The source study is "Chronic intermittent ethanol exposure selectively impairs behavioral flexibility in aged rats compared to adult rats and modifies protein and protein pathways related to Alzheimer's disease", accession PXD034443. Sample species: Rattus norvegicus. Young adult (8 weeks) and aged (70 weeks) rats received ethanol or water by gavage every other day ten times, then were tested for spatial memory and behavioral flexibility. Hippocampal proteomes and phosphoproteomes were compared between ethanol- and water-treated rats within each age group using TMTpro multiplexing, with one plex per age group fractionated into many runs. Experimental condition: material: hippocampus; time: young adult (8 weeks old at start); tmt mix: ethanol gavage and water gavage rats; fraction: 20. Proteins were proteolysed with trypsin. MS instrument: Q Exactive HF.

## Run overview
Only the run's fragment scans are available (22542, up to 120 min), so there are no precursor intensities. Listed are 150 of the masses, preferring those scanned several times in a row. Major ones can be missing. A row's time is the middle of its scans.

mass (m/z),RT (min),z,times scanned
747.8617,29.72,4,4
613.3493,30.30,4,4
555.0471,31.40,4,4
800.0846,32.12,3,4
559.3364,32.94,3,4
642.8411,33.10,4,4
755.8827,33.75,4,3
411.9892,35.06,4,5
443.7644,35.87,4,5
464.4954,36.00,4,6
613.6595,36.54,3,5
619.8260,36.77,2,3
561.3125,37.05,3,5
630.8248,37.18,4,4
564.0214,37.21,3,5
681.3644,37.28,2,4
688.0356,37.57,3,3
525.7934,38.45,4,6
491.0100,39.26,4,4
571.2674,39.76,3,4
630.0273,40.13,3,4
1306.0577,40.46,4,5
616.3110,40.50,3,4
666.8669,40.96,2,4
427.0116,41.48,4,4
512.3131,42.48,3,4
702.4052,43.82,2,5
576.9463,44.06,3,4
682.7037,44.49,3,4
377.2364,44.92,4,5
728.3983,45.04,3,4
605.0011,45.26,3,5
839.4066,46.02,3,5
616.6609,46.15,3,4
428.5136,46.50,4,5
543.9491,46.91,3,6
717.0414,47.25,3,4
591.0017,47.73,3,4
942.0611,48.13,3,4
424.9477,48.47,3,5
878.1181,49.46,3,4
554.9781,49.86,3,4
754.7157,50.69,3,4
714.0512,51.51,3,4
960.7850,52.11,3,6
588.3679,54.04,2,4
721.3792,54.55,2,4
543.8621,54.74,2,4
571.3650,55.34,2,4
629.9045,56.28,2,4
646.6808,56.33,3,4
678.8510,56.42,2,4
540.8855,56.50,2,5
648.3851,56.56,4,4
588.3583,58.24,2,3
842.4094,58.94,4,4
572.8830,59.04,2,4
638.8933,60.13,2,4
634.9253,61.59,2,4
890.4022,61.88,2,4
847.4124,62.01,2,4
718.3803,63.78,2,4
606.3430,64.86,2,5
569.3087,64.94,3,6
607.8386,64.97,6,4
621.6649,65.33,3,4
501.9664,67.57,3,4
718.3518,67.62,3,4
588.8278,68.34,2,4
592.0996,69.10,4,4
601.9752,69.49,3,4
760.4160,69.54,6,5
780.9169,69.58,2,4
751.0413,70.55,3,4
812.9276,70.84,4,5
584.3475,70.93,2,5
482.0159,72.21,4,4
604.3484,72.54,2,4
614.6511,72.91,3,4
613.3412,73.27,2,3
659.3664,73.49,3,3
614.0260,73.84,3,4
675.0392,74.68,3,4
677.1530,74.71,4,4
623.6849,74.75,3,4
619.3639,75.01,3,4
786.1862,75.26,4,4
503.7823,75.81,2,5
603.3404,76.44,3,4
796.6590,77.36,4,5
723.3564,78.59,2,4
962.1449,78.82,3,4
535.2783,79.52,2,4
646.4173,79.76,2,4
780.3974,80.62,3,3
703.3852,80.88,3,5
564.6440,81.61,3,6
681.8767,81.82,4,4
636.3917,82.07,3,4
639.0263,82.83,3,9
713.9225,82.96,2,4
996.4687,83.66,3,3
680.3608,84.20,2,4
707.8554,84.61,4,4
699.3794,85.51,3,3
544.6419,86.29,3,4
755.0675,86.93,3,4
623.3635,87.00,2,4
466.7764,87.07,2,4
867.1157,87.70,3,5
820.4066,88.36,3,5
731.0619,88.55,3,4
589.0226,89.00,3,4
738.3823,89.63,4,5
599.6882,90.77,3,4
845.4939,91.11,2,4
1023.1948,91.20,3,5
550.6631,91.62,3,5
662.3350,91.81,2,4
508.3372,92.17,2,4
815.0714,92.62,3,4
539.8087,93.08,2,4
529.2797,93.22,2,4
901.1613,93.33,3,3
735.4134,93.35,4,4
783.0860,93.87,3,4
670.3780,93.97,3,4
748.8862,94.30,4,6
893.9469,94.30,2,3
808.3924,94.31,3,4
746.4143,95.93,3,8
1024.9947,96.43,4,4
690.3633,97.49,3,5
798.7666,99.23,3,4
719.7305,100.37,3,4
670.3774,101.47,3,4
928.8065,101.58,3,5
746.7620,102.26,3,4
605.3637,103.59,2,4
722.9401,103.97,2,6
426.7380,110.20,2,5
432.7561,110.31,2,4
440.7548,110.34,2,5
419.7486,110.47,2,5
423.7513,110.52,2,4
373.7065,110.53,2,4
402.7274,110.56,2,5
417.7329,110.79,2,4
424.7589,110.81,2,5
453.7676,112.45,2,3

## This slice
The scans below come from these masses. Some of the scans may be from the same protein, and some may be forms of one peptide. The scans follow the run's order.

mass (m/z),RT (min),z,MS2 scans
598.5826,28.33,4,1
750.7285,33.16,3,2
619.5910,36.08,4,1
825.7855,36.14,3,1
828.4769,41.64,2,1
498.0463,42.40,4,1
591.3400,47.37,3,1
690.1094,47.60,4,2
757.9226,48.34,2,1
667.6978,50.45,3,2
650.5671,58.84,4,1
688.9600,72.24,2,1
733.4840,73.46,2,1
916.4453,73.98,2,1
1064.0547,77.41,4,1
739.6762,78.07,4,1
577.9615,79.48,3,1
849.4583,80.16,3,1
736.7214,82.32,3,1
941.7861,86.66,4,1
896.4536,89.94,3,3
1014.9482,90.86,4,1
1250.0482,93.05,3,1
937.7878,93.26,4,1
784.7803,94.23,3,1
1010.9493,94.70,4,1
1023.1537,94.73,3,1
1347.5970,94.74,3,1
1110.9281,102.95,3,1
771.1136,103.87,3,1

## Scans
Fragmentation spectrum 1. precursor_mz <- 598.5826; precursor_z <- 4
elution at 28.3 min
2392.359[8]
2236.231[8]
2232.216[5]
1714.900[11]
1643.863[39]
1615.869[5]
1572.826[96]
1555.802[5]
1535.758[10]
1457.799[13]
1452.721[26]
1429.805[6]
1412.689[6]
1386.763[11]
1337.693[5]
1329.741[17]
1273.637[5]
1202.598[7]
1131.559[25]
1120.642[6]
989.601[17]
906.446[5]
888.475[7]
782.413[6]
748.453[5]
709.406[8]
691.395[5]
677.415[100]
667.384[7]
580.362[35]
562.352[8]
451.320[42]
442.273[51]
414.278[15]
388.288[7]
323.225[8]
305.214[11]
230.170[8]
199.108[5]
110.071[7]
Identified fragments: immonium H at 110.071, intact tag at 305.214, a1 at 414.278, b1 at 442.273, y1 at 451.320, y2-H2O at 562.352, y2 at 580.362, b3 at 667.384, y3 at 677.415, y4 at 748.453, b4 at 782.413, int. PQDK[TMTpro]D at 888.475, b6 at 1329.741, b7 at 1386.763, a8 at 1429.805, b8 at 1457.799, b9-NH3 at 1555.802, b9 at 1572.826, a10 at 1615.869, b10 at 1643.863, b11 at 1714.900
Proposed sequence: [TMTpro]-HPQDK[TMTpro]DGADAAPEK[TMTpro] [99%]

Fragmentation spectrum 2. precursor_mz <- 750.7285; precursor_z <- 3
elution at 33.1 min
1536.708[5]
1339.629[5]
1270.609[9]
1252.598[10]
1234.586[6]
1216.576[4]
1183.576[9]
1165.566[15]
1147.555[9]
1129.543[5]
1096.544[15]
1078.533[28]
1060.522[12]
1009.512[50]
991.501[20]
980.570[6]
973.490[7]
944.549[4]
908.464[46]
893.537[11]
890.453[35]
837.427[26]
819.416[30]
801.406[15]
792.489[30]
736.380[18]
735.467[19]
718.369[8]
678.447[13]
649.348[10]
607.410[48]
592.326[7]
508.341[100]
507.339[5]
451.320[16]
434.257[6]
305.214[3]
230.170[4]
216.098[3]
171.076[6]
Identified fragments: int. GTG at 216.098, intact tag at 305.214, b1 at 434.257, y1 at 451.320, y2 at 508.341, b3 at 592.326, y3 at 607.410, b4 at 649.348, y4 at 678.447, b5-H2O at 718.369, y5 at 735.467, b5 at 736.380, y6 at 792.489, b6-H2O at 819.416, b6 at 837.427, b7-H2O at 890.453, y7 at 893.537, b7 at 908.464, y8 at 980.570, b8-H2O at 991.501, b8 at 1009.512, b9-H2O at 1078.533, b9 at 1096.544, b10-H2O at 1165.566, b10 at 1183.576, b11-H2O at 1252.598, b11 at 1270.609, b12-H2O at 1339.629
Proposed sequence: [TMTpro]-EGTGSTATSSSSTGGAVGK[TMTpro] [99%]

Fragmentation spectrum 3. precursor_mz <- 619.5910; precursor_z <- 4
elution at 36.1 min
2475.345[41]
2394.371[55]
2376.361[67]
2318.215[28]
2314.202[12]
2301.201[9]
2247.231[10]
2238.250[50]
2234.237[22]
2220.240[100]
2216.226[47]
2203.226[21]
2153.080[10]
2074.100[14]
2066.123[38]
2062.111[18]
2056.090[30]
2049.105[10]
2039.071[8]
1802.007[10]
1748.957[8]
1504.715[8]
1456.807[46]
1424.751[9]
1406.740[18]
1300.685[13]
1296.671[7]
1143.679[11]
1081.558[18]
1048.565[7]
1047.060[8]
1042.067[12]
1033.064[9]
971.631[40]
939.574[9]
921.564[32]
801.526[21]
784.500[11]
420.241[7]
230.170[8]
Identified fragments: b1 at 420.241, y4-NH3 at 784.500, y4 at 801.526, b3-H3PO4 at 921.564, y6 at 971.631, y8 at 1143.679, b8-H3PO4 at 1406.740, y11 at 1456.807, b8 at 1504.715, y13-NH3 at 2039.071, y13 at 2056.090, prec at 2475.345
Proposed sequence: [TMTpro]-DK[TMTpro]S[Phospho]PSEGDVAPPK[TMTpro]R [80%]; [TMTpro]-DK[TMTpro]SPS[Phospho]EGDVAPPK[TMTpro]R [5%]

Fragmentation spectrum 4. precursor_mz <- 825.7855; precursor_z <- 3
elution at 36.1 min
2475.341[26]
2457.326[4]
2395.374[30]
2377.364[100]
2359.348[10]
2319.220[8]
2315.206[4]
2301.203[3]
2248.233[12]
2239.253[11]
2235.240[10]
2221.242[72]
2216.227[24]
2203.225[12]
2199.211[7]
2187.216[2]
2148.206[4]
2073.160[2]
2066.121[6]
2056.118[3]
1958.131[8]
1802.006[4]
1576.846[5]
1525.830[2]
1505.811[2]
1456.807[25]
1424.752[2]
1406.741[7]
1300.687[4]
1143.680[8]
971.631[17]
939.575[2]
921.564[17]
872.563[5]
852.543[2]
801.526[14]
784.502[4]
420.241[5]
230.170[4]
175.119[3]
Identified fragments: y1 at 175.119, b1 at 420.241, y4-NH3 at 784.502, y4 at 801.526, b2 at 852.543, y5 at 872.563, b3-H3PO4 at 921.564, y6 at 971.631, y8 at 1143.680, b8-H3PO4 at 1406.741, y11 at 1456.807, b9-H3PO4 at 1505.811, y12-H3PO4 at 1525.830, b10-H3PO4 at 1576.846, y13-H3PO4 at 1958.131, y13 at 2056.118, prec at 2475.341
Proposed sequence: [TMTpro]-DK[TMTpro]S[Phospho]PSEGDVAPPK[TMTpro]R [90%]; [TMTpro]-DK[TMTpro]SPS[Phospho]EGDVAPPK[TMTpro]R [5%]

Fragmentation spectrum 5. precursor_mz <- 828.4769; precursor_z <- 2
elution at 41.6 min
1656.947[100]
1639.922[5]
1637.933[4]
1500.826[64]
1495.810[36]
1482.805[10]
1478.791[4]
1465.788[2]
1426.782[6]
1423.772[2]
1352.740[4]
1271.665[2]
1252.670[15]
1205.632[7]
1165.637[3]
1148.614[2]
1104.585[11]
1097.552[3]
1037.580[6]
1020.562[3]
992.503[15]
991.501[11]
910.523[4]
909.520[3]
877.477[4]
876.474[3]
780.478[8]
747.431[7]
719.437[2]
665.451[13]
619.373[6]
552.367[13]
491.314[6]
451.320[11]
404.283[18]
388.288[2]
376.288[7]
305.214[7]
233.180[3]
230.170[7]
Identified fragments: intact tag at 305.214, a1 at 376.288, b1 at 404.283, y1 at 451.320, b2 at 491.314, y2 at 552.367, b3 at 619.373, y3 at 665.451, a4 at 719.437, b4 at 747.431, y4 at 780.478, b5 at 876.474, b5 M+1 at 877.477, y5 at 909.520, b6 at 991.501, y6 at 1037.580, b7 at 1104.585, y7-NH3 at 1148.614, y7 at 1165.637, b8 at 1205.632, y8 at 1252.670
Proposed sequence: [TMTpro]-VSQQEDITK[TMTpro] [99%]

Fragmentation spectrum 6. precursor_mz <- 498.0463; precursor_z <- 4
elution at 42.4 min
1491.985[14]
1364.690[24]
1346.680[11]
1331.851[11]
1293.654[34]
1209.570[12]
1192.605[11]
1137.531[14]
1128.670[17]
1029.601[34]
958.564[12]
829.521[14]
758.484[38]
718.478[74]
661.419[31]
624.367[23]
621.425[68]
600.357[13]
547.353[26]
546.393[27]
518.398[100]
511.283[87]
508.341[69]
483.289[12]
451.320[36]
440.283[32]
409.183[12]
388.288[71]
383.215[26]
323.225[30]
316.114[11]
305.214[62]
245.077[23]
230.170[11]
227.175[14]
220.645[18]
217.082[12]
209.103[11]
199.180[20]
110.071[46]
Identified fragments: immonium H at 110.071, int. AH at 209.103, int. DE-CO at 217.082, int. DE at 245.077, intact tag at 305.214, int. DEA at 316.114, int. AEAH at 409.183, y1 at 451.320, y2 at 508.341, a2 at 518.398, b2 at 546.393, y9++ at 600.357, y3 at 621.425, b3 at 661.419, y4 at 758.484, y5 at 829.521, y6 at 958.564, y7 at 1029.601, y8 at 1128.670
Proposed sequence: K[TMTpro]LDEAVAEAHLGK[TMTpro] [50%]; [TMTpro]-KLDEAVAEAHLGK[TMTpro] [45%]

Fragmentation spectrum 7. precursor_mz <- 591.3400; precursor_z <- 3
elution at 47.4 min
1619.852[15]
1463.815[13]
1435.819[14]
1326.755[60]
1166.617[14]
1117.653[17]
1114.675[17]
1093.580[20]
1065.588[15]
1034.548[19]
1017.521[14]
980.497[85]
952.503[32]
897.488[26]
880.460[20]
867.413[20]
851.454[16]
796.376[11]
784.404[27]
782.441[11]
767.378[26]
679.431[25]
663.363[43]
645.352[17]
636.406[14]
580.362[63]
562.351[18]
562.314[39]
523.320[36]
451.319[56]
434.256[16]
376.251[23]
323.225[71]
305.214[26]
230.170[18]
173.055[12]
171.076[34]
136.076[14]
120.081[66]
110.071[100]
Identified fragments: intact tag at 305.214, y1 at 451.319, y2-H2O at 562.351, y2 at 580.362, y3 at 679.431, b8 at 851.454, a9 at 952.503, b9 at 980.497, a10 at 1065.588, b10 at 1093.580
Proposed sequence: IAQRPGPMELVEK[TMTpro] [90%]

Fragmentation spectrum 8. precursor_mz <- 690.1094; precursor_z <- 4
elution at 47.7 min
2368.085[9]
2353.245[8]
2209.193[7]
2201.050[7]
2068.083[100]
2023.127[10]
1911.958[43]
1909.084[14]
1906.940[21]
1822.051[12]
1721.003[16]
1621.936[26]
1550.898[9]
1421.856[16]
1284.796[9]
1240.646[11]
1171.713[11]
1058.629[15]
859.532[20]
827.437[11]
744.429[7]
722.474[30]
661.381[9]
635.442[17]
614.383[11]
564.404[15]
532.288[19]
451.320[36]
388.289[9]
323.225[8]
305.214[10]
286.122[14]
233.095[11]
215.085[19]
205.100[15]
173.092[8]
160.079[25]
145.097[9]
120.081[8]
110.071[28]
Identified fragments: no assignments
Proposed sequence: unidentified

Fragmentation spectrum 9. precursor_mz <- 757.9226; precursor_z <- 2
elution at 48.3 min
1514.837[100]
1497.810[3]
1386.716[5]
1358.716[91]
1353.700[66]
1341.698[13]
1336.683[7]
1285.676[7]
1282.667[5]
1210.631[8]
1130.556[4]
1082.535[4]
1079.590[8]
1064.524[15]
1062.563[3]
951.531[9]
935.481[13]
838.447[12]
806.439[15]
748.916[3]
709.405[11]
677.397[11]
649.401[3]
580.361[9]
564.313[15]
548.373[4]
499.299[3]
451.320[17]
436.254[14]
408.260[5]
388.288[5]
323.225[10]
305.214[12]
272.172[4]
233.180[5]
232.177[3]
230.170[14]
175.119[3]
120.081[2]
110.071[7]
Identified fragments: intact tag at 305.214, a1 at 408.260, b1 at 436.254, y1 at 451.320, b2 at 564.313, y2 at 580.361, a3 at 649.401, b3 at 677.397, y3 at 709.405, prec-H2O++ at 748.916, b4 at 806.439, y4 at 838.447, b5 at 935.481, y5 at 951.531, y6-NH3 at 1062.563, b6 at 1064.524, y6 at 1079.590, prec at 1514.837
Proposed sequence: [TMTpro]-MQLEEEK[TMTpro] [99%]

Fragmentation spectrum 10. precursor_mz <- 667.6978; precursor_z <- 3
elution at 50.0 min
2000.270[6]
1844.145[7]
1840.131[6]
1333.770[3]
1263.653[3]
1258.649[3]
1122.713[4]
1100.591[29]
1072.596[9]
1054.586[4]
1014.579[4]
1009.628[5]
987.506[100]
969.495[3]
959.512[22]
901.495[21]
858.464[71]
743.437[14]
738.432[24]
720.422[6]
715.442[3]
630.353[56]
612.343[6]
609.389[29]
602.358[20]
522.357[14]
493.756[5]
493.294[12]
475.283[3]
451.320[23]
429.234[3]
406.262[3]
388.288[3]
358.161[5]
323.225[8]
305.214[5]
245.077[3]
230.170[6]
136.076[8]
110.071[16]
Identified fragments: immonium H at 110.071, immonium Y at 136.076, int. DE at 245.077, intact tag at 305.214, int. IDE at 358.161, b1 at 406.262, y1 at 451.320, b2-H2O at 475.283, b2 at 493.294, y2 at 522.357, a3 at 602.358, y3 at 609.389, b3-H2O at 612.343, b3 at 630.353, a4 at 715.442, y4-H2O at 720.422, y4 at 738.432, b4 at 743.437, b5 at 858.464, y5 at 901.495, a6 at 959.512, b6-H2O at 969.495, b6 at 987.506, y6 at 1014.579, a7 at 1072.596, b7 at 1100.591, y8 at 1258.649, b8 at 1263.653
Proposed sequence: [TMTpro]-TSHIDELYESAK[TMTpro] [99%]

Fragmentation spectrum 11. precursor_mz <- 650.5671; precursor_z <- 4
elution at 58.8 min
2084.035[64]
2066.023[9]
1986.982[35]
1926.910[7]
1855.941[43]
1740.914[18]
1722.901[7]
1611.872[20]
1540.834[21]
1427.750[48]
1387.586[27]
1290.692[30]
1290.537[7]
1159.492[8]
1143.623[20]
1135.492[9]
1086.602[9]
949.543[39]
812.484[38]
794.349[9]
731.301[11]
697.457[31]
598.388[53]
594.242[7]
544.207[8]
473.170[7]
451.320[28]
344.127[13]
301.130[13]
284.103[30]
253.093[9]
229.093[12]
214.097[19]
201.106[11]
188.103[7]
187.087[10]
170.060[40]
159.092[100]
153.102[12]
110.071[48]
Identified fragments: immonium H at 110.071, immonium W at 159.092, int. NN at 229.093, int. HD at 253.093, b2-NH3 at 284.103, b2 at 301.130, int. PMD at 344.127, y1 at 451.320, int. PMDE at 473.170, int. PMDEA at 544.207, y2 at 598.388, y3 at 697.457, y4 at 812.484, y5 at 949.543, y6 at 1086.602, y7 at 1143.623, y8 at 1290.692, y9 at 1427.750, y10 at 1540.834, y11 at 1611.872, y12-H2O at 1722.901, y12 at 1740.914, y13 at 1855.941, y14 at 1986.982, y15-H2O at 2066.023, y15 at 2084.035
Proposed sequence: WNNTPMDEALHFGHHDVFK[TMTpro] [99%]

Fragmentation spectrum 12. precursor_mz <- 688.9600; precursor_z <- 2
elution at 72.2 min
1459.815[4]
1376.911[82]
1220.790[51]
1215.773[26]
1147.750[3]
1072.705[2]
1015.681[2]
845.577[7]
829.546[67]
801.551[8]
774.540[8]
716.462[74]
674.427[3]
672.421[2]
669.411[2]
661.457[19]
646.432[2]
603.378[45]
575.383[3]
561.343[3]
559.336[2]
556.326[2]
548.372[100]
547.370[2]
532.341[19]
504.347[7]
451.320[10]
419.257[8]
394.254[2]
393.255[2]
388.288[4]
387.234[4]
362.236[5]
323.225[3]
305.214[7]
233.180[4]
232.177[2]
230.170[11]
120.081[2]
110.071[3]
Identified fragments: intact tag at 305.214, b1 at 362.236, b2 at 419.257, y1 at 451.320, a3 at 504.347, b3 at 532.341, y2 at 548.372, a4 at 575.383, b4 at 603.378, y3 at 661.457, b5 at 716.462, y4 at 774.540, a6 at 801.551, b6 at 829.546, y5 at 845.577, y7 at 1015.681, prec at 1376.911
Proposed sequence: [TMTpro]-GGLALLPK[TMTpro] [99%]

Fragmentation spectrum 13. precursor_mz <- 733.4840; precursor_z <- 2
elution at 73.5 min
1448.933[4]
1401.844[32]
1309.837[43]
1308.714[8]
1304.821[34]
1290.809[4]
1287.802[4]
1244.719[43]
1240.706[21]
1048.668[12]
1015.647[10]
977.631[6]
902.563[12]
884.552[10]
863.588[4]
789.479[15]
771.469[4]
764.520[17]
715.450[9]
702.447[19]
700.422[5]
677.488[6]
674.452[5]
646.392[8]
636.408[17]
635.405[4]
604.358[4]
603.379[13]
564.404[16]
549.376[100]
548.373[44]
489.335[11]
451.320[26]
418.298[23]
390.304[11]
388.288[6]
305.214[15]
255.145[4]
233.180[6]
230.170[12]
Identified fragments: intact tag at 305.214, a1 at 390.304, b1 at 418.298, y1 at 451.320, b2 at 489.335, y2 at 564.404, b3 at 603.379, a4 at 674.452, y3 at 677.488, b4 at 702.447, y4 at 764.520, b5-H2O at 771.469, b5 at 789.479, y5 at 863.588, b6-H2O at 884.552, b6 at 902.563, y6 at 977.631, b7 at 1015.647, y7 at 1048.668
Proposed sequence: [TMTpro]-IANVSILK[TMTpro] [99%]

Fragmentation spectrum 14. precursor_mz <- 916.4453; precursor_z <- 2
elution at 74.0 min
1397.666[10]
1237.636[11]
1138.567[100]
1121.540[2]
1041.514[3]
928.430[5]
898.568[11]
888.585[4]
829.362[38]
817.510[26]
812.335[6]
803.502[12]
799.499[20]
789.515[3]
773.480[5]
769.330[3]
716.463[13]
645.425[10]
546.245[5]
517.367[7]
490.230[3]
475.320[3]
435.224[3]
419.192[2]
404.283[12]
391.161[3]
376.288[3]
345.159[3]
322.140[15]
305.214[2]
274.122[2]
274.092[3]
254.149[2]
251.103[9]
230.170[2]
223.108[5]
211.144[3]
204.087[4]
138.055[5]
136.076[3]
Identified fragments: immonium Y at 136.076, int. PL at 211.144, a2 at 223.108, b2 at 251.103, int. VPG at 254.149, int. LC[Carbamidomethyl] at 274.122, b3 at 322.140, int. ALC[Carbamidomethyl] at 345.159, b4 at 435.224, y5 at 546.245, y8-NH3 at 812.335, y8 at 829.362, y9 at 928.430, y10 at 1041.514, y11-NH3 at 1121.540, y11 at 1138.567, y12 at 1237.636, y13 at 1397.666
Proposed sequence: SYALC[Carbamidomethyl]VPLVPGEGC[Carbamidomethyl]GPR [99%]

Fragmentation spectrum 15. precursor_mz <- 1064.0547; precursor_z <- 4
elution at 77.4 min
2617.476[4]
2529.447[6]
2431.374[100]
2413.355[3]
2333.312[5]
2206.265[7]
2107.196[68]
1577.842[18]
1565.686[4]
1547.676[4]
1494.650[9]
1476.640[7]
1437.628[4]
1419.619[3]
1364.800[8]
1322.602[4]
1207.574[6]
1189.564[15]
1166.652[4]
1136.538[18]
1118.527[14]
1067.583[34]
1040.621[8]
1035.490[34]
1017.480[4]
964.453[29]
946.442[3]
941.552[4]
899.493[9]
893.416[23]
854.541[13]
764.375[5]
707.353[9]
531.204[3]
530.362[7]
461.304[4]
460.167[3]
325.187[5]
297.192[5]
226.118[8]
Identified fragments: int. PGA at 226.118, int. QVP at 325.187, int. PK[TMTpro] at 530.362, b4 at 707.353, b5 at 764.375, int. PGAVPK[TMTpro] at 854.541, b6 at 893.416, y8 at 899.493, int. PK[TMTpro]PWQ at 941.552, b7-H2O at 946.442, b7 at 964.453, b8-H2O at 1017.480, b8 at 1035.490, int. PK[TMTpro]PWQV at 1040.621, y10 at 1067.583, b9-H2O at 1118.527, b9 at 1136.538, y11 at 1166.652, b10-H2O at 1189.564, b10 at 1207.574, b11 at 1322.602, b12-H2O at 1419.619, b12 at 1437.628, b13-H2O at 1476.640, b13 at 1494.650, b14-H2O at 1547.676, b14 at 1565.686, y14 at 1577.842, y16 at 2107.196, y17 at 2206.265, y20-H2O at 2413.355, y20 at 2431.374, y22 at 2617.476
Proposed sequence: [TMTpro]-SEGEGEAATADDGAASVPGAVPK[TMTpro]PWQVPAPASEVQIR [99%]

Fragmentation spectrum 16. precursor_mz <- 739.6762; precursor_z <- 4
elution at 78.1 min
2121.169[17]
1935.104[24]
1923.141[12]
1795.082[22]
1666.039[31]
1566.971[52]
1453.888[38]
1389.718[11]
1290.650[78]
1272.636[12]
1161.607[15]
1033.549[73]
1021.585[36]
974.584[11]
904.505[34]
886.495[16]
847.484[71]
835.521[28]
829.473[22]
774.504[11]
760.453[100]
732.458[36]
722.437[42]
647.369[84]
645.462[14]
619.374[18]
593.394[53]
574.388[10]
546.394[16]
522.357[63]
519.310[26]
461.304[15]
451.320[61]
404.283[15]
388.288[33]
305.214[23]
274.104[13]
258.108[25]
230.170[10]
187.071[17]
Identified fragments: int. GE at 187.071, int. EQ at 258.108, int. SGE at 274.104, intact tag at 305.214, b1 at 404.283, y1 at 451.320, b2 at 519.310, y2 at 522.357, int. LK[TMTpro] at 546.394, y3 at 593.394, a3 at 619.374, int. VLK[TMTpro] at 645.462, b3 at 647.369, y4 at 722.437, a4 at 732.458, b4 at 760.453, int. EVLK[TMTpro] at 774.504, b5-H2O at 829.473, y5 at 835.521, b5 at 847.484, b6-H2O at 886.495, b6 at 904.505, y7 at 1021.585, b7 at 1033.549, b8 at 1161.607, b9-H2O at 1272.636, b9 at 1290.650, b10 at 1389.718, y8 at 1453.888, y9 at 1566.971, y10 at 1666.039, y11 at 1795.082, y12 at 1923.141, b12 at 1935.104, b14 at 2121.169
Proposed sequence: [TMTpro]-VDQLSGEQEVLK[TMTpro]GELEAAK[TMTpro] [99%]

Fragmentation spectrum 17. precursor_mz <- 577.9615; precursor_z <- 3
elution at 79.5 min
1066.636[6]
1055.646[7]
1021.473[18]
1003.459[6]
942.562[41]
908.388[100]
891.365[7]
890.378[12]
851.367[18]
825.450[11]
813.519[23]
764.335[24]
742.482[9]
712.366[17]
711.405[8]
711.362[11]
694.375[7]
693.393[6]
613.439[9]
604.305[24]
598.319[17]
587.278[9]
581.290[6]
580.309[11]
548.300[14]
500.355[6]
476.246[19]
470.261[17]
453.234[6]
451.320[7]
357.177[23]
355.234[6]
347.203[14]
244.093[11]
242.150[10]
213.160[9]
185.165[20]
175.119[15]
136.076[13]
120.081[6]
Identified fragments: y1 at 175.119, int. LQ at 242.150, b2 at 244.093, y3 at 347.203, int. LLQ at 355.234, b3 at 357.177, b4-NH3 at 453.234, b4 at 470.261, y4 at 476.246, b5-H2O at 580.309, b5-NH3 at 581.290, y5-NH3 at 587.278, b5 at 598.319, y5 at 604.305, b6-H2O at 693.393, b6-NH3 at 694.375, b6 at 711.405, y6 at 764.335, y7 at 851.367, y8-H2O at 890.378, y8-NH3 at 891.365, y8 at 908.388, y9-H2O at 1003.459, y9 at 1021.473
Proposed sequence: QDLLQLLGSC[Carbamidomethyl]QEATR [99%]

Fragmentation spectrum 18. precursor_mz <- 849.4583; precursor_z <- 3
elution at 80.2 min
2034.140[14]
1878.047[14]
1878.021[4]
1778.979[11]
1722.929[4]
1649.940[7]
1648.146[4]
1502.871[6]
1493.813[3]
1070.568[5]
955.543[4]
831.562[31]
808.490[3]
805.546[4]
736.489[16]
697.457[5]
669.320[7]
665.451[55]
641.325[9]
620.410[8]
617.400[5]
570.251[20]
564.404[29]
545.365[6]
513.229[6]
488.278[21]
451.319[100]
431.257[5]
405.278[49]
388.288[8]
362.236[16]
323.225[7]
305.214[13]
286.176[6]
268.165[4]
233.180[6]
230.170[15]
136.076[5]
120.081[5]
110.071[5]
Identified fragments: immonium F at 120.081, intact tag at 305.214, b1 at 362.236, y1 at 451.319, b2 at 513.229, b3 at 570.251, a4 at 641.325, b4 at 669.320, y3 at 697.457, y4-H2O at 808.490, y5 at 955.543, y6 at 1070.568, y7 at 1502.871, y8 at 1649.940, y9 at 1778.979, y10 at 1878.047, y12 at 2034.140
Proposed sequence: [TMTpro]-GC[Trioxidation]GVVEFK[TMTpro]DEEFVK[TMTpro] [90%]

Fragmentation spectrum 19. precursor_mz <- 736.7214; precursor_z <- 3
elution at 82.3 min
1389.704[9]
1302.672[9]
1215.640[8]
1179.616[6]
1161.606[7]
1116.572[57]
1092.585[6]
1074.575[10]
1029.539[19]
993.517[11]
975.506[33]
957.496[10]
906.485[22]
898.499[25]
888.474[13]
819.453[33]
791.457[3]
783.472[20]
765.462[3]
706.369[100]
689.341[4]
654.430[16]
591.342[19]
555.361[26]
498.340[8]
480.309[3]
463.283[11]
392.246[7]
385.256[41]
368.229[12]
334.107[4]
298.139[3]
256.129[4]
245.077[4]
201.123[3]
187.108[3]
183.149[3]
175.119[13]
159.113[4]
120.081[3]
Identified fragments: int. SV-CO at 159.113, y1 at 175.119, int. SV at 187.108, int. LS at 201.123, int. DE at 245.077, int. SMD at 334.107, y3-NH3 at 368.229, y3 at 385.256, b1 at 392.246, b2 at 463.283, y4 at 498.340, y5 at 555.361, b3 at 591.342, y6 at 654.430, b4-NH3 at 689.341, b4 at 706.369, y7-H2O at 765.462, y7 at 783.472, a5 at 791.457, b5 at 819.453, b6-H2O at 888.474, y8 at 898.499, b6 at 906.485, b7-H2O at 975.506, b7 at 993.517, y9 at 1029.539, b8-H2O at 1074.575, b8 at 1092.585, y10 at 1116.572, b9-H2O at 1161.606, b9 at 1179.616, y11 at 1215.640, y12 at 1302.672, y13 at 1389.704
Proposed sequence: [TMTpro]-SAQDLSSVSMDEVGIPLR [99%]

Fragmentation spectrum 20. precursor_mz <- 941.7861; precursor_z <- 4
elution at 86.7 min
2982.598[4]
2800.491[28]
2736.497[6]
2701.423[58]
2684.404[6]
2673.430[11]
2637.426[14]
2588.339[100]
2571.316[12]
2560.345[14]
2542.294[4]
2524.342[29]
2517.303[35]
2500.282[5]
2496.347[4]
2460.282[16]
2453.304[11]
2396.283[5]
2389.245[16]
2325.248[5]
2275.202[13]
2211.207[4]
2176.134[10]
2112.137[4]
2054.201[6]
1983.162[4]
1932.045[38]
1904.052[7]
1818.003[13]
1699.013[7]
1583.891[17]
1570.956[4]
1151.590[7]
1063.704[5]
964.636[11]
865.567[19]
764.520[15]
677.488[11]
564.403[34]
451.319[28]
Identified fragments: y1 at 451.319, y2 at 564.403, y3 at 677.488, y4 at 764.520, y5 at 865.567, y6 at 964.636, y7 at 1063.704, b7 at 1151.590, b8 at 1583.891, b10 at 1818.003, a11 at 1904.052, b11 at 1932.045, b13-CH4SO at 2112.137, b13 at 2176.134, b14-CH4SO at 2211.207, b14 at 2275.202, b15-CH4SO at 2325.248, b15 at 2389.245, b16-CH4SO at 2396.283, b17-CH4SO at 2453.304, b16 at 2460.282, b17-NH3 at 2500.282, b17 at 2517.303, b18-CH4SO at 2524.342, a18 at 2560.345, b18-NH3 at 2571.316, b18 at 2588.339, b19-CH4SO at 2637.426, a19 at 2673.430, b19-NH3 at 2684.404, b19 at 2701.423, b20-CH4SO at 2736.497, b20 at 2800.491, b22-H2O at 2982.598
Proposed sequence: [TMTpro]-LFLNEDDK[TMTpro]PHNPM[Oxidation]VNAGAIVVTSLIK[TMTpro] [99%]

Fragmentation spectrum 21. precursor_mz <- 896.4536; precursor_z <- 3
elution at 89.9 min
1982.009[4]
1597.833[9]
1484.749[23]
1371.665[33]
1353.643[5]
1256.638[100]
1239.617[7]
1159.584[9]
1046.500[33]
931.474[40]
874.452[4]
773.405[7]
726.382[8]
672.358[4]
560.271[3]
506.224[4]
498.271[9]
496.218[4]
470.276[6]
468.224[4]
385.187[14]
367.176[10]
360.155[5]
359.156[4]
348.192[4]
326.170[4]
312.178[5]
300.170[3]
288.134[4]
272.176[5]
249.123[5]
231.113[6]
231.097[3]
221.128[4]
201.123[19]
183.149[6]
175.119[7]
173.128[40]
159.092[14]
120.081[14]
Identified fragments: immonium F at 120.081, immonium W at 159.092, a2 at 173.128, y1 at 175.119, b2 at 201.123, int. FT-CO at 221.128, int. TE at 231.097, int. FT-H2O at 231.113, int. FT at 249.123, int. WI-CO at 272.176, int. TW at 288.134, int. WI at 300.170, y2 at 312.178, int. IDP at 326.170, b3 at 348.192, int. TEQ at 359.156, int. PTW-H2O at 367.176, int. PTW at 385.187, int. PTWI at 498.271, int. FTEQ at 506.224, b5-H2O at 560.271, y5 at 672.358, int. PTWIID at 726.382, y6 at 773.405, y7 at 874.452, y8 at 931.474, y9 at 1046.500, y10 at 1159.584, y11-NH3 at 1239.617, y11 at 1256.638, y12-H2O at 1353.643, y12 at 1371.665, y13 at 1484.749, y14 at 1597.833, y17 at 1982.009
Proposed sequence: TVFTEQPTWIIDPIDGTTNFVHR [99%]

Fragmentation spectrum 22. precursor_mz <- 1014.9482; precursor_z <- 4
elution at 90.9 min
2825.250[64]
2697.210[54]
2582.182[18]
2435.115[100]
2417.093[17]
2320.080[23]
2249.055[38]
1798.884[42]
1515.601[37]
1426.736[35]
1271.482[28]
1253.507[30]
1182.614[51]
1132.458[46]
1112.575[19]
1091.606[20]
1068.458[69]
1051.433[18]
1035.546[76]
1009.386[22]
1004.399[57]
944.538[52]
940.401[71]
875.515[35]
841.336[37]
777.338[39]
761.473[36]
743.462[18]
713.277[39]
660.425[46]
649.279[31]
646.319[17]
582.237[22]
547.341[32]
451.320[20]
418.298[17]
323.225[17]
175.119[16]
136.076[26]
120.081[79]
Identified fragments: immonium F at 120.081, immonium Y at 136.076, y1 at 175.119, b1 at 418.298, b2 at 547.341, y4 at 582.237, y5-CH4SO at 649.279, b3 at 660.425, y5 at 713.277, b4-H2O at 743.462, b4 at 761.473, y6-CH4SO at 777.338, y6 at 841.336, b5 at 875.515, y7-CH4SO at 940.401, y7 at 1004.399, b6 at 1035.546, y8-CH4SO at 1068.458, y8 at 1132.458, b7 at 1182.614, b9 at 1426.736, b16 at 2249.055, b17 at 2320.080, b18-H2O at 2417.093, b18 at 2435.115, b19 at 2582.182, b20 at 2697.210
Proposed sequence: [TMTpro]-LEITNC[Carbamidomethyl]FPFPQHTEDDADFDEVQYQMEMM[Oxidation]R [60%]; [TMTpro]-LEITNC[Carbamidomethyl]FPFPQHTEDDADFDEVQYQMEM[Oxidation]MR [35%]

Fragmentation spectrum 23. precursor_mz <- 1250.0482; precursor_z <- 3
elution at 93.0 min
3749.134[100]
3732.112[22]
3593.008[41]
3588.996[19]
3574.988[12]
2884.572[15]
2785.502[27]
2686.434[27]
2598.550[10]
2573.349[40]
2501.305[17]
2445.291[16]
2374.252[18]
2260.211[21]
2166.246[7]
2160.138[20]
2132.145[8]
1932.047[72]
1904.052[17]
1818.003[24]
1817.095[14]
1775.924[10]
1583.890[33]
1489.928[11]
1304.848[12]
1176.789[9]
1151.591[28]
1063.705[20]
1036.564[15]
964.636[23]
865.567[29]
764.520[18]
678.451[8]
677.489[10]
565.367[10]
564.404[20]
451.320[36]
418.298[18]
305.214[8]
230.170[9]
Compared with scan 20, this peptide measures about 15.99 Da lighter. The peaks in common include scan 20's b11, y1, y2, y3, y4, y5, y6 and y7. Shifted by that mass: that scan's b13 to 2160.138, b17 to 2501.305.
Identified fragments: intact tag at 305.214, b1 at 418.298, y1 at 451.320, y2 at 564.404, b2 at 565.367, y3 at 677.489, b3 at 678.451, y4 at 764.520, y5 at 865.567, y6 at 964.636, b6 at 1036.564, y7 at 1063.705, b7 at 1151.591, y8 at 1176.789, y10 at 1304.848, y12 at 1489.928, b8 at 1583.890, y15 at 1817.095, b10 at 1818.003, a11 at 1904.052, b11 at 1932.047, a13 at 2132.145, b13 at 2160.138, b17 at 2501.305
Proposed sequence: [TMTpro]-LFLNEDDK[TMTpro]PHNPMVNAGAIVVTSLIK[TMTpro] [99%]

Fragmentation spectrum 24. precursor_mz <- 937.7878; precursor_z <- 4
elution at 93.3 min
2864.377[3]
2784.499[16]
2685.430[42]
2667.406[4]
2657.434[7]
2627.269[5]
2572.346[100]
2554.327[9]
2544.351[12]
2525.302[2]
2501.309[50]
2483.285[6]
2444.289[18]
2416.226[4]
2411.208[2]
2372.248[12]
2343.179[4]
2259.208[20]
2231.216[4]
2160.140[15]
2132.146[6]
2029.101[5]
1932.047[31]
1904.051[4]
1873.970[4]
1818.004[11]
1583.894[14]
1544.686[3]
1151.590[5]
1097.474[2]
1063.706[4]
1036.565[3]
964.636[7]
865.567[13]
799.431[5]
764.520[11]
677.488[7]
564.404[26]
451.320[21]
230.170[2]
Same neutral mass as scan 23, at another charge and at about the same time. Recurring here: scan 23's b17, y1, y2, y3, y4, y5, y6 and y7.
Identified fragments: y1 at 451.320, y2 at 564.404, y3 at 677.488, y4 at 764.520, y5 at 865.567, y6 at 964.636, b6 at 1036.565, y7 at 1063.706, b7 at 1151.590, b8 at 1583.894, b10 at 1818.004, a11 at 1904.051, b11 at 1932.047, b12 at 2029.101, a13 at 2132.146, b13 at 2160.140, a14 at 2231.216, b14 at 2259.208, b16 at 2444.289, b17-H2O at 2483.285, b17 at 2501.309, a18 at 2544.351, b18-H2O at 2554.327, b18 at 2572.346, a19 at 2657.434, b19-H2O at 2667.406, b19 at 2685.430, b20 at 2784.499
Proposed sequence: [TMTpro]-LFLNEDDK[TMTpro]PHNPMVNAGAIVVTSLIK[TMTpro] [99%]

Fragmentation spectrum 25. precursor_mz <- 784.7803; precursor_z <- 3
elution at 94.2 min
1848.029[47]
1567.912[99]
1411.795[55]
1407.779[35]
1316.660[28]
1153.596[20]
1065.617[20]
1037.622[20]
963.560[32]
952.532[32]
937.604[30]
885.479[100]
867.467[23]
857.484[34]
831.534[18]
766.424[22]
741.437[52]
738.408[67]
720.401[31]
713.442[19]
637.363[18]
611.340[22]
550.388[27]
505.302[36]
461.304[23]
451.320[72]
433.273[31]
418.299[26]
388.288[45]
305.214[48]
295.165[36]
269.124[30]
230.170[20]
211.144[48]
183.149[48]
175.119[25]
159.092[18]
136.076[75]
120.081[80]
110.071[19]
Identified fragments: immonium F at 120.081, immonium Y at 136.076, int. PL-CO at 183.149, int. PL at 211.144, int. PGN at 269.124, y2 at 295.165, intact tag at 305.214, b1 at 433.273, y4 at 505.302, b3 at 637.363, b4-H2O at 720.401, b4 at 738.408, a5 at 857.484, b5-H2O at 867.467, b5 at 885.479, y5 at 937.604, int. PGNYVK[TMTpro] at 963.560, b8 at 1153.596, b9 at 1316.660, b11 at 1848.029
Proposed sequence: [TMTpro]-QFGTFPGNYVK[TMTpro]PLYL [99%]

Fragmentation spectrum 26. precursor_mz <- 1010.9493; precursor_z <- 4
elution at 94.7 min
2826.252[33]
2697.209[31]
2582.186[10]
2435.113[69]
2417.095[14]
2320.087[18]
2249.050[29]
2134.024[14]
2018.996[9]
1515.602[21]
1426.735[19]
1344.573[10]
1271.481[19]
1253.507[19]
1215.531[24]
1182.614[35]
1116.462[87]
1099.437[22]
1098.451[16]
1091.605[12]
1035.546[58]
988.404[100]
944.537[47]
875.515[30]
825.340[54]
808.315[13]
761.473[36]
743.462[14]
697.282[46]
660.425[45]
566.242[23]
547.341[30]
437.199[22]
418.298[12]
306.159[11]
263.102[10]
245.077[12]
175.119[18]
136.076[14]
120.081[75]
Identified fragments: immonium F at 120.081, immonium Y at 136.076, y1 at 175.119, int. ED at 245.077, int. DF at 263.102, y2 at 306.159, b1 at 418.298, y3 at 437.199, b2 at 547.341, y4 at 566.242, b3 at 660.425, y5 at 697.282, b4-H2O at 743.462, b4 at 761.473, y6-NH3 at 808.315, y6 at 825.340, b5 at 875.515, y7 at 988.404, b6 at 1035.546, y8-H2O at 1098.451, y8-NH3 at 1099.437, y8 at 1116.462, b7 at 1182.614, y9 at 1215.531, y10 at 1344.573, b9 at 1426.735, b14 at 2018.996, b15 at 2134.024, b16 at 2249.050, b17 at 2320.087, b18-H2O at 2417.095, b18 at 2435.113, b19 at 2582.186, b20 at 2697.209, b21 at 2826.252
Proposed sequence: [TMTpro]-LEITNC[Carbamidomethyl]FPFPQHTEDDADFDEVQYQMEMMR [99%]

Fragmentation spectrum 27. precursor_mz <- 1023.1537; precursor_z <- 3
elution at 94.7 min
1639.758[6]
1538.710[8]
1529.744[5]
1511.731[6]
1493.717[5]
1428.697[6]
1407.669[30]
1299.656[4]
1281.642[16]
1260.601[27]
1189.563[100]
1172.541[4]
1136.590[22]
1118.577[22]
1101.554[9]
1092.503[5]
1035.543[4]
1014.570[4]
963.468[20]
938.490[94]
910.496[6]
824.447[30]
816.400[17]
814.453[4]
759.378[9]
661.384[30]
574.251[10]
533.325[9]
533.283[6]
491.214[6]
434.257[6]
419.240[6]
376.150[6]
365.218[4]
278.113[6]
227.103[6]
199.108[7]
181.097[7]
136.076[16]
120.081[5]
Identified fragments: immonium F at 120.081, immonium Y at 136.076, int. PT-H2O at 181.097, int. PT at 199.108, int. PE at 227.103, int. YN at 278.113, y3 at 419.240, b1 at 434.257, int. PTYE at 491.214, y4 at 533.283, b2 at 533.325, b3 at 661.384, y6 at 759.378, y7 at 816.400, b4 at 824.447, a5 at 910.496, b5 at 938.490, y8 at 963.468, b6 at 1035.543, y9 at 1092.503, b7-H2O at 1118.577, b7 at 1136.590, y10-NH3 at 1172.541, y10 at 1189.563, y11 at 1260.601, b8-H2O at 1281.642, b8 at 1299.656, y12 at 1407.669, b9 at 1428.697, b10-H2O at 1511.731, b10 at 1529.744, y13 at 1538.710, y14 at 1639.758
Proposed sequence: [TMTpro]-EVQYNPTYETMFAPEFGPENPFR [99%]

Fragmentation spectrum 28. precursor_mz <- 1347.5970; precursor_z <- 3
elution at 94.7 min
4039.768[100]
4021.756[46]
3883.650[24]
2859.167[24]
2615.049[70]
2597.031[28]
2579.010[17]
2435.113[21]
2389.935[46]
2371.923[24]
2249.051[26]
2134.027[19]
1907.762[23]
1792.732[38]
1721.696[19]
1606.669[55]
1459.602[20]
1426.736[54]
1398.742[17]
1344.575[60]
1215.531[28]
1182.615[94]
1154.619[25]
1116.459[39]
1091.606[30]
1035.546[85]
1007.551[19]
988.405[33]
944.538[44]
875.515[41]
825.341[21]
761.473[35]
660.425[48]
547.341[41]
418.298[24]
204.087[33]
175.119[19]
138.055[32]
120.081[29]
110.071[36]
Same neutral mass as scan 26, at another charge and at about the same time. Shared peaks include scan 26's b16, b18, y1, y6, y7, y8, y9 and y10.
Identified fragments: immonium H at 110.071, immonium F at 120.081, y1 at 175.119, b1 at 418.298, b2 at 547.341, b3 at 660.425, b4 at 761.473, y6 at 825.341, b5 at 875.515, y7 at 988.405, a6 at 1007.551, b6 at 1035.546, y8 at 1116.459, a7 at 1154.619, b7 at 1182.615, y9 at 1215.531, y10 at 1344.575, a9 at 1398.742, b9 at 1426.736, y11 at 1459.602, y12 at 1606.669, y13 at 1721.696, y14 at 1792.732, y15 at 1907.762, b15 at 2134.027, b16 at 2249.051, y19-H2O at 2371.923, y19 at 2389.935, b18 at 2435.113, y21-H2O at 2597.031, y21 at 2615.049, y23 at 2859.167
Proposed sequence: [TMTpro]-LEITNC[Carbamidomethyl]FPFPQHTEDDADFDEVQYQMEMMR [99%]

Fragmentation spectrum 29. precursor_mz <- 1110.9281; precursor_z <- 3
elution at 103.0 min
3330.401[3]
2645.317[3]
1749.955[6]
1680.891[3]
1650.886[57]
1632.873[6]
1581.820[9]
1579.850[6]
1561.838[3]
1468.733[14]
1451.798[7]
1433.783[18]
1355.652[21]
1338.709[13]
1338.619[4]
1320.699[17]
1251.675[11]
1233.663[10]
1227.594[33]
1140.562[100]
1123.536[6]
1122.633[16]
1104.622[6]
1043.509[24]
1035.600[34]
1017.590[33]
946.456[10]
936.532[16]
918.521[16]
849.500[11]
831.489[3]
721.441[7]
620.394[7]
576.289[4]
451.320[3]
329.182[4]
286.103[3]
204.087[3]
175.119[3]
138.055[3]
Identified fragments: y1 at 175.119, int. SLQ at 329.182, y4 at 576.289, b3 at 620.394, b4 at 721.441, b5-H2O at 831.489, b5 at 849.500, b6-H2O at 918.521, b6 at 936.532, y7 at 946.456, b7-H2O at 1017.590, b7 at 1035.600, y8 at 1043.509, b8-H2O at 1104.622, b8 at 1122.633, y9-NH3 at 1123.536, y9 at 1140.562, y10 at 1227.594, b9-H2O at 1233.663, b9 at 1251.675, b10-H2O at 1320.699, y11-NH3 at 1338.619, b10 at 1338.709, y11 at 1355.652, b11-H2O at 1433.783, b11 at 1451.798, y12 at 1468.733, b12-H2O at 1561.838, b12 at 1579.850, y13 at 1581.820, b13-H2O at 1632.873, b13 at 1650.886, y14 at 1680.891, b14 at 1749.955
Proposed sequence: [TMTpro]-TTLTQSVSESLQAVLLQSPPPC[Carbamidomethyl]ISQWR [99%]

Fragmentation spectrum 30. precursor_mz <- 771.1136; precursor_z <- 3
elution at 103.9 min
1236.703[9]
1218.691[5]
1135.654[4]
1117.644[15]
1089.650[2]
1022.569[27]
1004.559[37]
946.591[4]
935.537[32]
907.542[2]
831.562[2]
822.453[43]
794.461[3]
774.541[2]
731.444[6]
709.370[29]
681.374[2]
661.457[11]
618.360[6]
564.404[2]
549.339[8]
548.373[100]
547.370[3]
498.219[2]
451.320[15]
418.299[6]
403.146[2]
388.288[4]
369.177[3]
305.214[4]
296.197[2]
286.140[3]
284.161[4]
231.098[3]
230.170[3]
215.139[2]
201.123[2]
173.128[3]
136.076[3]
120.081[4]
Identified fragments: int. LS-CO at 173.128, int. LS at 201.123, int. IT at 215.139, int. TE at 231.098, int. N[Deamidated]GL at 286.140, intact tag at 305.214, int. TEN[Deamidated]G at 403.146, b1 at 418.299, y1 at 451.320, y2 at 548.373, b2 at 549.339, y3 at 661.457, a3 at 681.374, b3 at 709.370, y4 at 774.541, a4 at 794.461, b4 at 822.453, y5 at 831.562, a5 at 907.542, b5 at 935.537, y6 at 946.591, b6-H2O at 1004.559, b6 at 1022.569, b7-H2O at 1117.644, b7 at 1135.654, b8-H2O at 1218.691, b8 at 1236.703
Proposed sequence: [TMTpro]-LMC[Carbamidomethyl]LLSITEN[Deamidated]GLIPK[TMTpro] [99%]

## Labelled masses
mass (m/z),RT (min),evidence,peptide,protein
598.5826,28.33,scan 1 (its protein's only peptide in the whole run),[TMTpro]-HPQDK[TMTpro]DGADAAPEK[TMTpro],Mindy1 (rests on one peptide)
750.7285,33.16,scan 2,[TMTpro]-EGTGSTATSSSSTGGAVGK[TMTpro],Eif3h
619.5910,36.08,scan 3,[TMTpro]-DK[TMTpro]S[Phospho]PSEGDVAPPK[TMTpro]R (site uncertain),Cracdl
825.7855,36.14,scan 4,[TMTpro]-DK[TMTpro]S[Phospho]PSEGDVAPPK[TMTpro]R (site uncertain),Cracdl
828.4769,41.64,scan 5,[TMTpro]-VSQQEDITK[TMTpro],Impa1
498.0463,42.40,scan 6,K[TMTpro]LDEAVAEAHLGK[TMTpro] (site uncertain),Ahcy
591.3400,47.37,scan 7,IAQRPGPMELVEK[TMTpro],Mrtfb
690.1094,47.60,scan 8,not assigned,-
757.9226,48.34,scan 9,[TMTpro]-MQLEEEK[TMTpro],Mrtfb
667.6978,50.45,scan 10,[TMTpro]-TSHIDELYESAK[TMTpro],Gls
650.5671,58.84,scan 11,WNNTPMDEALHFGHHDVFK[TMTpro],Gls
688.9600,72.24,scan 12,[TMTpro]-GGLALLPK[TMTpro],Cracdl
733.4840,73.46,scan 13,[TMTpro]-IANVSILK[TMTpro],Vps33b
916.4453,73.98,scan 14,SYALC[Carbamidomethyl]VPLVPGEGC[Carbamidomethyl]GPR,Cmpk2
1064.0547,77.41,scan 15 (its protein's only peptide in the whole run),[TMTpro]-SEGEGEAATADDGAASVPGAVPK[TMTpro]PWQVPAPASEVQIR,Babam1 (rests on one peptide)
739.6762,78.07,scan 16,[TMTpro]-VDQLSGEQEVLK[TMTpro]GELEAAK[TMTpro],Mapk8ip3
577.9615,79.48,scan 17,QDLLQLLGSC[Carbamidomethyl]QEATR,Cmpk2
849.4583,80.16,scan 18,[TMTpro]-GC[Trioxidation]GVVEFK[TMTpro]DEEFVK[TMTpro],Myef2
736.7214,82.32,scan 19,[TMTpro]-SAQDLSSVSMDEVGIPLR,Sorbs1
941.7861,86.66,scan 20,[TMTpro]-LFLNEDDK[TMTpro]PHNPM[Oxidation]VNAGAIVVTSLIK[TMTpro],Gls
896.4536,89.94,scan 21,TVFTEQPTWIIDPIDGTTNFVHR,Impa1
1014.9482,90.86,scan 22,[TMTpro]-LEITNC[Carbamidomethyl]FPFPQHTEDDADFDEVQYQMEMM[Oxidation]R (site uncertain),Eif3h
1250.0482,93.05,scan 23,[TMTpro]-LFLNEDDK[TMTpro]PHNPMVNAGAIVVTSLIK[TMTpro],Gls
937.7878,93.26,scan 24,[TMTpro]-LFLNEDDK[TMTpro]PHNPMVNAGAIVVTSLIK[TMTpro],Gls
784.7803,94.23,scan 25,[TMTpro]-QFGTFPGNYVK[TMTpro]PLYL,Sorbs1
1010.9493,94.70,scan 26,[TMTpro]-LEITNC[Carbamidomethyl]FPFPQHTEDDADFDEVQYQMEMMR,Eif3h
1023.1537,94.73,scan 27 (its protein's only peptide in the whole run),[TMTpro]-EVQYNPTYETMFAPEFGPENPFR,Cdc40 (rests on one peptide)
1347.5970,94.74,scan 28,[TMTpro]-LEITNC[Carbamidomethyl]FPFPQHTEDDADFDEVQYQMEMMR,Eif3h
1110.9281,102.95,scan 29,[TMTpro]-TTLTQSVSESLQAVLLQSPPPC[Carbamidomethyl]ISQWR,Cmpk2
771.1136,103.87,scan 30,[TMTpro]-LMC[Carbamidomethyl]LLSITEN[Deamidated]GLIPK[TMTpro],Vps33b

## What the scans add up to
- Scans 2, 22, 26 and 28: 2 peptides of Eukaryotic translation initiation factor 3 subunit H (Eif3h, Q6P9U8). These scans cover residues 6-24 and 76-105 of its 352 residues.
- Scans 3, 4 and 12: 2 peptides of CRACD like (Cracdl, A0A8I6AQQ3). These scans cover residues 511-524 and 910-917 of its 1160 residues.
- Scans 5 and 21: 2 peptides of Inositol monophosphatase 1 (Impa1, P97697). These scans cover residues 79-101 and 148-156 of its 277 residues.
- Scans 7 and 9: 2 peptides of Myocardin related transcription factor B (Mrtfb, A0A8I6GJE3). These scans cover residues 179-191 and 628-634 of its 1124 residues.
- Scans 10, 11, 20, 23 and 24: 3 peptides of Glutaminase kidney isoform, mitochondrial (Gls, P13264). These scans cover residues 233-244, 326-351 and 624-642 of its 674 residues.
- Scans 13 and 30: 2 peptides of Vacuolar protein sorting-associated protein 33B (Vps33b, Q63616). These scans cover residues 52-59 and 399-413 of its 617 residues.
- Scans 14, 17 and 29: 3 peptides of UMP-CMP kinase 2, mitochondrial (Cmpk2, D3ZC63). These scans cover residues 72-88, 144-158 and 266-292 of its 447 residues.
- Scans 19 and 25: 2 peptides of Sorbin and SH3 domain containing 1 (Sorbs1, A0ABK0LDC1). These scans cover residues 244-261 and 1609-1623 of its 1623 residues.